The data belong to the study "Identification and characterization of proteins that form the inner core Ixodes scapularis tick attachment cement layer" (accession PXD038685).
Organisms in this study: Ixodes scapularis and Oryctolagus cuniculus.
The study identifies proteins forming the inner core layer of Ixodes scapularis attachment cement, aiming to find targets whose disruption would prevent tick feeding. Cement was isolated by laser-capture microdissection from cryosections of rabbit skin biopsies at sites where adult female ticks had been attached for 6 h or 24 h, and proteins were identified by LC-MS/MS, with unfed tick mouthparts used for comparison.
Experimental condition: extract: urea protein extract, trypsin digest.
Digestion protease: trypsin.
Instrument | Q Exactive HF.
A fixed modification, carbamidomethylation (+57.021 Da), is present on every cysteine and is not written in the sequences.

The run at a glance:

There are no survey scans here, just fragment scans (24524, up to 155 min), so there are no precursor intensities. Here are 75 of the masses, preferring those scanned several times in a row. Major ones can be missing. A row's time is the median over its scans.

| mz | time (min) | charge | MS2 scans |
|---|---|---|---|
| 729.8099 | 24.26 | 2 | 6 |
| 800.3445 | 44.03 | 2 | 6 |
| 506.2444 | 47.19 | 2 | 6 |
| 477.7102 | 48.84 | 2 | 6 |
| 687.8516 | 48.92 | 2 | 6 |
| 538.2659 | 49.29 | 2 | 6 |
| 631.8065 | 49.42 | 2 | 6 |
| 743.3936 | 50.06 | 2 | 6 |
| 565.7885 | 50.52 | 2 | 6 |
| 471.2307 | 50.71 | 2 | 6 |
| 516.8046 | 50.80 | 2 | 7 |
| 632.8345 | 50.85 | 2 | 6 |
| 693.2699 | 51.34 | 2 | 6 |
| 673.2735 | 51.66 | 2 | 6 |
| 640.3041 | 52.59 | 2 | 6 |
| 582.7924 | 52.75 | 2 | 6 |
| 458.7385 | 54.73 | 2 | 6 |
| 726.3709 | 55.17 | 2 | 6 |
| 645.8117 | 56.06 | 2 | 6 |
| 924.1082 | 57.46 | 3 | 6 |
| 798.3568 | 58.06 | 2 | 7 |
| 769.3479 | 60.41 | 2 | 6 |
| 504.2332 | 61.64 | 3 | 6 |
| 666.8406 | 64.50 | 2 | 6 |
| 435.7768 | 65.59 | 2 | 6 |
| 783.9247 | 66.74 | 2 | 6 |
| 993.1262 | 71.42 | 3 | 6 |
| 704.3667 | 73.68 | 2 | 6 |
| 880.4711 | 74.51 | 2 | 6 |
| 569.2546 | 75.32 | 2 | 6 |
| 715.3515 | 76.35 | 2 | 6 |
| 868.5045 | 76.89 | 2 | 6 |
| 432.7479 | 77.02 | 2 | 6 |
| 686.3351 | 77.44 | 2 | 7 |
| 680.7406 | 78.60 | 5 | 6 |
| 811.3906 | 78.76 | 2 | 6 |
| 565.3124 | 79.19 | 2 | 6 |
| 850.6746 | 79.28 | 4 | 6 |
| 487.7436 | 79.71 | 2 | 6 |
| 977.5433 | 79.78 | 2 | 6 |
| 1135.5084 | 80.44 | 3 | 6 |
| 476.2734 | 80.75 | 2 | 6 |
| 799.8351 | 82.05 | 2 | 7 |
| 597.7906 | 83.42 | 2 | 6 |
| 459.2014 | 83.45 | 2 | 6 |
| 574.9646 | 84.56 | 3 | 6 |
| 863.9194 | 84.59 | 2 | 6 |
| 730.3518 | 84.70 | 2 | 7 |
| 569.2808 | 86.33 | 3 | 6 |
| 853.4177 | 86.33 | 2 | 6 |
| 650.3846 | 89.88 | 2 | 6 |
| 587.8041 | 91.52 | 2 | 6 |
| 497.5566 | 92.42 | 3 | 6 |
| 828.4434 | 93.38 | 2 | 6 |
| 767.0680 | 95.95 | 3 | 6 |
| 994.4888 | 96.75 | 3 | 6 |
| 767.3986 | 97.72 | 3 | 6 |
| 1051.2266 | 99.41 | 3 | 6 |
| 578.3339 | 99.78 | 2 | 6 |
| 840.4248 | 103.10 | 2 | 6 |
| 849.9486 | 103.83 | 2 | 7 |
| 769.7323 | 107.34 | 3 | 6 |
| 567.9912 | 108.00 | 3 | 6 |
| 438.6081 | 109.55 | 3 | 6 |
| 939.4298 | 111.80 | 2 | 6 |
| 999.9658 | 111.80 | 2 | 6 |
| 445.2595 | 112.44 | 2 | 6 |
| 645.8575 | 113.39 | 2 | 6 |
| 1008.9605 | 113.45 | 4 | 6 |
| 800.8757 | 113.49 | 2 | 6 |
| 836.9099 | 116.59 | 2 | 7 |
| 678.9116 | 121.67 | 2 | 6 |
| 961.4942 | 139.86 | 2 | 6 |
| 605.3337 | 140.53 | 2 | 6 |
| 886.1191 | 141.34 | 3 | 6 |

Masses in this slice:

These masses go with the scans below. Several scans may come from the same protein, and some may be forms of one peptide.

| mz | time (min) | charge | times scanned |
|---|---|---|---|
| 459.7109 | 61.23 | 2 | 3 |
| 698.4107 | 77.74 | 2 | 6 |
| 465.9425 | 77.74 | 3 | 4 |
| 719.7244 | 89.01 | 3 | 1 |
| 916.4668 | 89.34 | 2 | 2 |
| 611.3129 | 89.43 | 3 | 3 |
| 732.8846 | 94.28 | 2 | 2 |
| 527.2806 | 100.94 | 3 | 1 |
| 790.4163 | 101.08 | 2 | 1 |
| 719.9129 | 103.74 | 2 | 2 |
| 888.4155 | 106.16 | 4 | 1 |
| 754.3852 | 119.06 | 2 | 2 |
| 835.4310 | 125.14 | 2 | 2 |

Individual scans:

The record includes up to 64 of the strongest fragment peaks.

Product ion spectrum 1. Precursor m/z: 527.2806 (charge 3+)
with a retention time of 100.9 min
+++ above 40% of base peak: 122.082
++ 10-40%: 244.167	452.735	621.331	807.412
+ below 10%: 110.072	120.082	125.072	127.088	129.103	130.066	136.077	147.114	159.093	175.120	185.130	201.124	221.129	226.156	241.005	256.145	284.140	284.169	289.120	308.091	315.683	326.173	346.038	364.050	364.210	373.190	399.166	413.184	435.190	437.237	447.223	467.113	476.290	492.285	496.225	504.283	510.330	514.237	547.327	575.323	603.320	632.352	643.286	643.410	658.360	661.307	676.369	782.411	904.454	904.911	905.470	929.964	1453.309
Interpreted peaks: {"147.114": "y1 +K", "244.167": "y2 +P", "492.285": "y4 +TF", "621.331": "y5 +E", "807.412": "y6 +W", "904.454": "y7 +P", "452.735": "y7(2+)", "504.283": "b4", "575.323": "b5 +A", "676.369": "b6 +T", "129.103": "y1-H2O", "226.156": "y2-H2O", "603.320": "y5-H2O", "373.190": "b3-H2O", "658.360": "b6-H2O", "476.290": "a4", "547.327": "a5", "413.184": "internal-PWE", "514.237": "internal-TPWE", "661.307": "internal-PWETF", "120.082": "F immonium", "159.093": "W immonium"}
Possible identities:
1. KFDLATPWETFPK	confident

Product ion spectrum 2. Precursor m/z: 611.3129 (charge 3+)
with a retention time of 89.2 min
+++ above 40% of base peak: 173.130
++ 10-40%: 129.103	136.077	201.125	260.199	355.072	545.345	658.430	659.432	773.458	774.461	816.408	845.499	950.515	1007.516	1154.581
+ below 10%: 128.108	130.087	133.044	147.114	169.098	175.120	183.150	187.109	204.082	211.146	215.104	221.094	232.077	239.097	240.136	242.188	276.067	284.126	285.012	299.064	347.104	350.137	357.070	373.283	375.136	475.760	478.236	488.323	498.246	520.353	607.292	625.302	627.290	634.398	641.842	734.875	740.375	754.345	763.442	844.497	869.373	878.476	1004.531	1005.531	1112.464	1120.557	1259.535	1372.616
Interpreted peaks: {"147.114": "y1 +K", "260.199": "y2 +L", "373.283": "y3 +I", "520.353": "y4 +F", "634.398": "y5 +N", "763.442": "y6 +E", "878.476": "y7 +D", "1007.516": "y8 +E", "1154.581": "y9 +F", "641.842": "y10(2+) +K", "734.875": "y12(2+) +GE", "816.408": "y13(2+) +Y", "201.125": "b2 +SI", "129.103": "y1-H2O", "130.087": "y1-NH3", "242.188": "y2-H2O", "173.130": "a2", "221.094": "internal-YG", "350.137": "internal-YGE", "478.236": "internal-YGEK", "136.077": "Y immonium"}
Possible identities:
1. SIYGEKFEDENFILK	fairly confident
2. SIYGEKFEDENFLLK	doubtful
Likely co-fragmented peptide: VDCADLGSLLR, 2+, precursor 609.82. Ions: y1 175.120, b2 215.104, b3 375.136, y4 488.323, y5 545.345, y6 658.430, y7 773.458, y8 844.497, y9 1004.531

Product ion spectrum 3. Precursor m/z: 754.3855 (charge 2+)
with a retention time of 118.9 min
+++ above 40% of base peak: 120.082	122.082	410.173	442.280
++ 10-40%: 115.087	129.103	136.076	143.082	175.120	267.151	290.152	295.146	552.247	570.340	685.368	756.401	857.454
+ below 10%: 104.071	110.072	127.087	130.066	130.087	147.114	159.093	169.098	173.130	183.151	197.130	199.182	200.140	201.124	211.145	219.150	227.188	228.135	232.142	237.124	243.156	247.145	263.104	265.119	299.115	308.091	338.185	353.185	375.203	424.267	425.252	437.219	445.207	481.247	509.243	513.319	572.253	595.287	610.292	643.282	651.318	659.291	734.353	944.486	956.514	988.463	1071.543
Interpreted peaks: {"175.120": "y1 +R", "232.142": "y2 +G", "442.280": "y4 +PL", "513.319": "y5 +A", "570.340": "y6 +G", "685.368": "y7 +D", "756.401": "y8 +A", "857.454": "y9 +T", "956.514": "y10 +V", "1071.543": "y11 +D", "143.082": "b1 +(carb)-V", "290.152": "b2 +F", "437.219": "b3 +F", "552.247": "b4 +D", "651.318": "b5 +V", "424.267": "y4-H2O", "425.252": "y4-NH3", "734.353": "b6-H2O", "115.087": "a1", "169.098": "internal-AP", "173.130": "internal-VT-CO", "183.151": "internal-PL-CO", "201.124": "internal-VT", "211.145": "internal-PL", "263.104": "internal-FD", "267.151": "internal-FF-CO", "295.146": "internal-FF", "410.173": "internal-FFD", "509.243": "internal-FFDV", "120.082": "F immonium"}
Possible identities:
1. (carb)-VFFDVTADGAPLGR	fairly confident

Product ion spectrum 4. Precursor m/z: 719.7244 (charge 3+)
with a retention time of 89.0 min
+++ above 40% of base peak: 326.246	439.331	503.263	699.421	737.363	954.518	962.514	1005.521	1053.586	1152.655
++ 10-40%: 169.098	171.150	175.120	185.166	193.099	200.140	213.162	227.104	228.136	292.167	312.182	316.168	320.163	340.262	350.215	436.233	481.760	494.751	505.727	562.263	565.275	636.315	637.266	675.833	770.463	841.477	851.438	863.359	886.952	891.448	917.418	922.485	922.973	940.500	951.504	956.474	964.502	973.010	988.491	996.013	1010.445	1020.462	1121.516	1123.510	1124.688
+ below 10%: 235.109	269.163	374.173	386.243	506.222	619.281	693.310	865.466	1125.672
Interpreted peaks: {"175.120": "y1 +R", "436.233": "y3 +NF", "565.275": "y4 +E", "636.315": "y5 +A", "737.363": "y6 +T", "1005.521": "y8 +PK(carb)", "503.263": "y8(2+)", "973.010": "y16(2+)", "213.162": "b2 +IV", "954.518": "b8", "1053.586": "b9 +V", "1152.655": "b10 +V", "891.448": "y7-NH3", "988.491": "y8-NH3", "494.751": "y8-NH3(2+)", "964.502": "y16-NH3(2+)", "185.166": "a2"}
Possible identities:
1. IVMELRPDVVPK(carb)TAENFR	fairly confident

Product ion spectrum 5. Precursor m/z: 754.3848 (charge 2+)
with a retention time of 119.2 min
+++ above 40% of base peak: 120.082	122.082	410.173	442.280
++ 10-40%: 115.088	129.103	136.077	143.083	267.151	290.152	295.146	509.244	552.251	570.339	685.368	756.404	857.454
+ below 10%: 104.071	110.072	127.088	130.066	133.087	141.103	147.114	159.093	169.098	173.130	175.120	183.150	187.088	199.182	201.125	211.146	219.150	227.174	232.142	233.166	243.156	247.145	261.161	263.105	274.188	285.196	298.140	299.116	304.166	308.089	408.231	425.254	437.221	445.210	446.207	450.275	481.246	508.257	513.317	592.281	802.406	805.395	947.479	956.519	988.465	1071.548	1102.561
The same precursor as scan 3 and at about the same time. Recurring here: scan 3's y4, y5, y6, y7, y8, y9, y10 and y11.
Interpreted peaks: {"175.120": "y1 +R", "232.142": "y2 +G", "442.280": "y4 +PL", "513.317": "y5 +A", "570.339": "y6 +G", "685.368": "y7 +D", "756.404": "y8 +A", "857.454": "y9 +T", "956.519": "y10 +V", "1071.548": "y11 +D", "143.083": "b1 +(carb)-V", "290.152": "b2 +F", "437.221": "b3 +F", "552.251": "b4 +D", "425.254": "y4-NH3", "805.395": "b7-H2O", "115.088": "a1", "141.103": "internal-AP-CO", "169.098": "internal-AP", "173.130": "internal-VT-CO", "183.150": "internal-PL-CO", "201.125": "internal-VT", "211.146": "internal-PL", "263.105": "internal-FD", "267.151": "internal-FF-CO", "295.146": "internal-FF", "410.173": "internal-FFD", "509.244": "internal-FFDV", "120.082": "F immonium"}
Possible identities:
1. (carb)-VFFDVTADGAPLGR	fairly confident

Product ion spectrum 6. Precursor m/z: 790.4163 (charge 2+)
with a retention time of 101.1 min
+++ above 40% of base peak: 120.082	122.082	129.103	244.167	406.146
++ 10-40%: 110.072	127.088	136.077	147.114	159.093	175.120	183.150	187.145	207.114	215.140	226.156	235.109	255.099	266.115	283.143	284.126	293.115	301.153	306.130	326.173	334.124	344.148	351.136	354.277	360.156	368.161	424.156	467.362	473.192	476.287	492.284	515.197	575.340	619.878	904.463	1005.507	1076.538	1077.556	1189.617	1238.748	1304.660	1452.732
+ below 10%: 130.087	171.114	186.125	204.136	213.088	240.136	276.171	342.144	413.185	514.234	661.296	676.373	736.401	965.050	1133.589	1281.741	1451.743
Same neutral mass as scan 1, at another charge and at about the same time. The peaks in common include scan 1's b6, y1, y2, y4 and y7.
Interpreted peaks: {"147.114": "y1 +K", "244.167": "y2 +P", "492.284": "y4 +TF", "904.463": "y7 +PWE", "1005.507": "y8 +T", "1076.538": "y9 +A", "1189.617": "y10 +L", "1304.660": "y11 +D", "1451.743": "y12 +F", "276.171": "b2 +KF", "676.373": "b6", "129.103": "y1-H2O", "130.087": "y1-NH3", "226.156": "y2-H2O", "413.185": "internal-PWE", "514.234": "internal-TPWE", "120.082": "F immonium", "159.093": "W immonium"}
Possible identities:
1. KFDLATPWETFPK	confident

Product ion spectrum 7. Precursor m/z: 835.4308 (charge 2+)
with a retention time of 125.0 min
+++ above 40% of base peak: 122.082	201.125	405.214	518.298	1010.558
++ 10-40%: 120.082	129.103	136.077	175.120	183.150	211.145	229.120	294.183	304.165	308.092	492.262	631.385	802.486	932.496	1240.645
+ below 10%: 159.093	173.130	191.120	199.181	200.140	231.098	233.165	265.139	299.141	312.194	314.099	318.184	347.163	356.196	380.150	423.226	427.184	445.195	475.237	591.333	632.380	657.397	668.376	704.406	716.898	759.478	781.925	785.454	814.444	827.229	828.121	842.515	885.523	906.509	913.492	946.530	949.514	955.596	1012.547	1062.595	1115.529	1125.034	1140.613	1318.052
Interpreted peaks: {"175.120": "y1 +R", "304.165": "y2 +E", "405.214": "y3 +T", "518.298": "y4 +L", "631.385": "y5 +I", "802.486": "y6 +K(carb)", "949.514": "y7 +M(ox)", "1062.595": "y8 +L", "229.120": "b2 +DL", "445.195": "b4 +TD", "785.454": "y6-NH3", "885.523": "y7-CH4SO", "932.496": "y7-NH3", "427.184": "b4-H2O", "201.125": "a2", "380.150": "internal-TDY", "136.077": "Y immonium"}
Possible identities:
1. DLTDYLM(ox)K(carb)ILTER	fairly confident

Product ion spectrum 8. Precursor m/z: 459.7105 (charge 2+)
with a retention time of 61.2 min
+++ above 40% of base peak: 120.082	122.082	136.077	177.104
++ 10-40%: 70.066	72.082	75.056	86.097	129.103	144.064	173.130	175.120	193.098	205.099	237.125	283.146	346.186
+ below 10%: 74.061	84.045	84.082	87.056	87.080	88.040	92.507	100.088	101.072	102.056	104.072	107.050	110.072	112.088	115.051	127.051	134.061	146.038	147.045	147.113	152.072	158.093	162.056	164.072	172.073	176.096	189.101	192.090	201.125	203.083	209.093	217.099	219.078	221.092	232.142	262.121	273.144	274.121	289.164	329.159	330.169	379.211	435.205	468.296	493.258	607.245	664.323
Interpreted peaks: none made
Possible identities: no reliable match

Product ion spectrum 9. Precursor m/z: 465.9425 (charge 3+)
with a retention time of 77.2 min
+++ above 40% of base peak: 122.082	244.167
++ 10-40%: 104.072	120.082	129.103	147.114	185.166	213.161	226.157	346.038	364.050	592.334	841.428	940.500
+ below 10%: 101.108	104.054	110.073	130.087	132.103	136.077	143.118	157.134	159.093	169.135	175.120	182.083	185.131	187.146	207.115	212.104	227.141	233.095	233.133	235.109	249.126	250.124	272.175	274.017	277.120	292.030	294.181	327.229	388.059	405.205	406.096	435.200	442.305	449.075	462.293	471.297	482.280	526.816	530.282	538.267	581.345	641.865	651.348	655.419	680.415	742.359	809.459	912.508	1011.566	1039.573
Interpreted peaks: {"147.114": "y1 +K", "244.167": "y2 +P", "442.305": "y4 +VV", "462.293": "y8(2+)", "526.816": "y9(2+) +E", "592.334": "y10(2+) +M", "641.865": "y11(2+) +V", "213.161": "b2 +IV", "129.103": "y1-H2O", "130.087": "y1-NH3", "226.157": "y2-H2O", "227.141": "y2-NH3", "185.166": "a2", "530.282": "internal-MELR", "101.108": "K immonium", "104.054": "M immonium"}
Possible identities:
1. IVMELRPDVVPK	confident

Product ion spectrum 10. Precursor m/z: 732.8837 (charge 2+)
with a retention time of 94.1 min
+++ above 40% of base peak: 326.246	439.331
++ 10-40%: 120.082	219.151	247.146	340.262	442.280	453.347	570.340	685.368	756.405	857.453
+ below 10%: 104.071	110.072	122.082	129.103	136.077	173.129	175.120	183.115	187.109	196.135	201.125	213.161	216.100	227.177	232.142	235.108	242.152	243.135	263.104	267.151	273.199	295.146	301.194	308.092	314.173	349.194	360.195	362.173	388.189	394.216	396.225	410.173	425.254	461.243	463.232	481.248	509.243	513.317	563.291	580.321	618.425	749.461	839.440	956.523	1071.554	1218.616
Compared with scan 5, the neutral mass is about 43.00 Da lighter. Shared peaks include that scan's y4, y5, y6, y7, y8, y9, y10 and y11. Moved by the same mass: that scan's b2 to 247.146, b3 to 394.216, b4 to 509.243.
Interpreted peaks: {"175.120": "y1 +R", "232.142": "y2 +G", "442.280": "y4 +PL", "513.317": "y5 +A", "570.340": "y6 +G", "685.368": "y7 +D", "756.405": "y8 +A", "857.453": "y9 +T", "956.523": "y10 +V", "1071.554": "y11 +D", "1218.616": "y12 +F", "247.146": "b2 +VF", "394.216": "b3 +F", "509.243": "b4 +D", "425.254": "y4-NH3", "839.440": "y9-H2O", "219.151": "a2", "481.248": "a4", "362.173": "internal-FDV", "410.173": "internal-FFD", "120.082": "F immonium"}
Possible identities:
1. VFFDVTADGAPLGR	confident

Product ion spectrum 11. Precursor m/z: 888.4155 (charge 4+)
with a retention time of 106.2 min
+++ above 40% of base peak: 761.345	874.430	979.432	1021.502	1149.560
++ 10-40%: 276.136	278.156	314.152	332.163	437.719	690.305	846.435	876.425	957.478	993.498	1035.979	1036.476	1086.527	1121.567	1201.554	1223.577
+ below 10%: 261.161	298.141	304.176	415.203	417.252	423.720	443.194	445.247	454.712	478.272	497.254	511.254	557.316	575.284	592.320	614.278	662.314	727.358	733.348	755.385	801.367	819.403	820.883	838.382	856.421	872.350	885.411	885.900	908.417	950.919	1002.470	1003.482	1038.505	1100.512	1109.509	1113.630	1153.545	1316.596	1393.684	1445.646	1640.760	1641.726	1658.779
Interpreted peaks: none made
Possible identities: unknown

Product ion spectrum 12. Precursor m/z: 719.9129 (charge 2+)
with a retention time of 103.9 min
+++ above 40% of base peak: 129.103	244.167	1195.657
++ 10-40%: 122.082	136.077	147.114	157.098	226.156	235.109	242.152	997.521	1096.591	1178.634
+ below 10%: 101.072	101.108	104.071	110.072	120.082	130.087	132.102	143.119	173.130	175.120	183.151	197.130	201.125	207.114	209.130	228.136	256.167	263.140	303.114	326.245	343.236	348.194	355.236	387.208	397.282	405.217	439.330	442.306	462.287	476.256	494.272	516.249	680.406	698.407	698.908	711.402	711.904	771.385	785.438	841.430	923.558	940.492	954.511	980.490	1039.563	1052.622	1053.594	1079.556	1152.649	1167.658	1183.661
Against scan 9, this peptide measures about 43.01 Da heavier. Shared peaks include that scan's y1, y2, y4 and y8(2+). Moved by the same mass: that scan's b2 to 256.167.
Interpreted peaks: {"147.114": "y1 +K", "244.167": "y2 +P", "343.236": "y3 +V", "442.306": "y4 +V", "462.287": "y8(2+)", "1052.622": "y9 +E", "1183.661": "y10 +M", "157.098": "b1 +(carb)-I", "256.167": "b2 +V", "387.208": "b3 +M", "516.249": "b4 +E", "785.438": "b6 +LR", "997.521": "b8 +PD", "1096.591": "b9 +V", "1195.657": "b10 +V", "130.087": "y1-NH3", "226.156": "y2-H2O", "980.490": "b8-NH3", "1079.556": "b9-NH3", "1178.634": "b10-NH3", "129.103": "a1", "1167.658": "a10", "711.402": "precursor-NH3(2+)", "197.130": "internal-VP", "101.108": "K immonium", "711.904": "precursor-NH3(2+) M+1"}
Possible identities:
1. (carb)-IVMELRPDVVPK	fairly confident

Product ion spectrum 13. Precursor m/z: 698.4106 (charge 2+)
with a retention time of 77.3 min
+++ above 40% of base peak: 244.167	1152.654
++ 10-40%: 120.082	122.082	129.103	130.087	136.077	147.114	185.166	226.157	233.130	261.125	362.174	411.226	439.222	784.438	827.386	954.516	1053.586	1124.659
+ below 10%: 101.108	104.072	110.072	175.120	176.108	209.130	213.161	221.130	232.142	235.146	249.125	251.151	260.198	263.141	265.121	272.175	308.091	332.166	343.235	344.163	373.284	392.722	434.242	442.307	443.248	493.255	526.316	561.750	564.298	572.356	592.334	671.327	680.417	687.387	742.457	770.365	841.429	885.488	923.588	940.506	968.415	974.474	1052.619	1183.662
The same neutral mass as scan 9, at another charge and at about the same time. Recurring here: that scan's b2, y1, y2, y4 and y10(2+).
Interpreted peaks: {"147.114": "y1 +K", "244.167": "y2 +P", "343.235": "y3 +V", "442.307": "y4 +V", "1052.619": "y9", "1183.662": "y10 +M", "592.334": "y10(2+)", "213.161": "b2 +IV", "954.516": "b8", "1053.586": "b9 +V", "1152.654": "b10 +V", "129.103": "y1-H2O", "130.087": "y1-NH3", "226.157": "y2-H2O", "185.166": "a2", "1124.659": "a10", "411.226": "internal-PDVV", "101.108": "K immonium"}
Possible identities:
1. IVMELRPDVVPK	confident

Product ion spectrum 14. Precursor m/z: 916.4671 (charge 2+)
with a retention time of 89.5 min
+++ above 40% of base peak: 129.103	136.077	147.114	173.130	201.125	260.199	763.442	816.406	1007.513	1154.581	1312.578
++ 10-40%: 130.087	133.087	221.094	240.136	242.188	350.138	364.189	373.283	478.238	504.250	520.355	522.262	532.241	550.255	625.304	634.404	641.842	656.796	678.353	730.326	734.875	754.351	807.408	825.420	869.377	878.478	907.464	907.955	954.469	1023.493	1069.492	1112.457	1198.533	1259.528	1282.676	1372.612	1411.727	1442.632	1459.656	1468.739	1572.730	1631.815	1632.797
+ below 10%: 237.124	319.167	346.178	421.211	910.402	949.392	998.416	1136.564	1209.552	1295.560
The same neutral mass as scan 2, in a different charge state and at about the same time. Recurring here: scan 2's y5, y6, y7, y8, y9, y10(2+), y12(2+) and y13(2+).
Interpreted peaks: {"147.114": "y1 +K", "260.199": "y2 +L", "373.283": "y3 +I", "520.355": "y4 +F", "634.404": "y5 +N", "763.442": "y6 +E", "878.478": "y7 +D", "1007.513": "y8 +E", "1154.581": "y9 +F", "1282.676": "y10 +K", "641.842": "y10(2+)", "1411.727": "y11 +E", "1468.739": "y12 +G", "734.875": "y12(2+)", "1631.815": "y13 +Y", "816.406": "y13(2+)", "201.125": "b2 +SI", "364.189": "b3 +Y", "421.211": "b4 +G", "550.255": "b5 +E", "678.353": "b6 +K", "825.420": "b7 +F", "954.469": "b8 +E", "1069.492": "b9 +D", "1198.533": "b10 +E", "1312.578": "b11 +N", "656.796": "b11(2+)", "1459.656": "b12 +F", "730.326": "b12(2+)", "1572.730": "b13 +I", "129.103": "y1-H2O", "130.087": "y1-NH3", "242.188": "y2-H2O", "1136.564": "y9-H2O", "346.178": "b3-H2O", "532.241": "b5-H2O", "807.408": "b7-H2O", "1295.560": "b11-NH3", "1442.632": "b12-NH3", "173.130": "a2", "522.262": "a5", "907.464": "precursor-H2O(2+)", "907.955": "precursor-NH3(2+)", "221.094": "internal-YG", "350.138": "internal-YGE", "504.250": "internal-ENFI", "136.077": "Y immonium"}
Possible identities:
1. SIYGEKFEDENFILK	fairly confident
2. SIYGEKFEDENFLLK	doubtful

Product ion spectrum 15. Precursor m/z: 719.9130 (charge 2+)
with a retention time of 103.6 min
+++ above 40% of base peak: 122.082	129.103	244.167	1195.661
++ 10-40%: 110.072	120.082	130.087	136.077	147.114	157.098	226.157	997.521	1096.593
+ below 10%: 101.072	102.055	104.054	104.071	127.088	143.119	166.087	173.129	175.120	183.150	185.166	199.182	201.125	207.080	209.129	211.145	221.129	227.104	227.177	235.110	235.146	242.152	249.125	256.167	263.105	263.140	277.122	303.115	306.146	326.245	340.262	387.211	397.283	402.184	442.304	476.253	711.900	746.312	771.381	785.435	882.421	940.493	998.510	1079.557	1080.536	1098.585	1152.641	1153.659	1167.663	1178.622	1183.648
The same precursor as scan 12 and at about the same time. The peaks in common include scan 12's b6, b8, b9, b10, y1, y2, y4 and y10.
Interpreted peaks: {"147.114": "y1 +K", "244.167": "y2 +P", "442.304": "y4 +VV", "1183.648": "y10", "157.098": "b1 +(carb)-I", "256.167": "b2 +V", "387.211": "b3 +M", "785.435": "b6 +ELR", "997.521": "b8 +PD", "1096.593": "b9 +V", "1195.661": "b10 +V", "130.087": "y1-NH3", "226.157": "y2-H2O", "1079.557": "b9-NH3", "1178.622": "b10-NH3", "129.103": "a1", "1167.663": "a10", "102.055": "E immonium", "104.054": "M immonium"}
Possible identities:
1. (carb)-IVMELRPDVVPK	fairly confident

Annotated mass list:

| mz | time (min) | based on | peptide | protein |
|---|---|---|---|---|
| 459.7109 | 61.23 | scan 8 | unknown | - |
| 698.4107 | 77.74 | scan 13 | IVMELRPDVVPK | Peptidyl-prolyl cis-trans isomerase (B7Q0J9) |
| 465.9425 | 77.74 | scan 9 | IVMELRPDVVPK | Peptidyl-prolyl cis-trans isomerase (B7Q0J9) |
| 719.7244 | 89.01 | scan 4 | IVMELRPDVVPK(carb)TAENFR | Peptidyl-prolyl cis-trans isomerase (B7Q0J9) |
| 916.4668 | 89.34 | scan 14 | SIYGEKFEDENFILK | Peptidyl-prolyl cis-trans isomerase (B7Q0J9) |
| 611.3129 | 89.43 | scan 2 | SIYGEKFEDENFILK | Peptidyl-prolyl cis-trans isomerase (B7Q0J9) |
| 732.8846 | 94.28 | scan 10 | VFFDVTADGAPLGR | Peptidyl-prolyl cis-trans isomerase (B7Q0J9) |
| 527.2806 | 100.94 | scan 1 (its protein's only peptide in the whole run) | KFDLATPWETFPK | NADH dehydrogenase [ubiquinone] iron-sulfur protein 3, mitochondrial (B7QEM6) (rests on one peptide) |
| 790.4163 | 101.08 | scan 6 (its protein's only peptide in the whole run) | KFDLATPWETFPK | NADH dehydrogenase [ubiquinone] iron-sulfur protein 3, mitochondrial (B7QEM6) (rests on one peptide) |
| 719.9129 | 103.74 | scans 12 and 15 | (carb)-IVMELRPDVVPK | Peptidyl-prolyl cis-trans isomerase (B7Q0J9) |
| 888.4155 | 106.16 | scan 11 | unknown | - |
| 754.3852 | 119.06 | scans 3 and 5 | (carb)-VFFDVTADGAPLGR | Peptidyl-prolyl cis-trans isomerase (B7Q0J9) |
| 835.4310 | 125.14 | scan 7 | DLTDYLM(ox)K(carb)ILTER | ACTB (or a close relative) |

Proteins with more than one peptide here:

- Scans 2, 3, 4, 5, 9, 10, 12, 13, 14 and 15: 4 peptides of Peptidyl-prolyl cis-trans isomerase (8034110, B7Q0J9). These scans cover residues 42-73 and 113-127 of its 201 residues.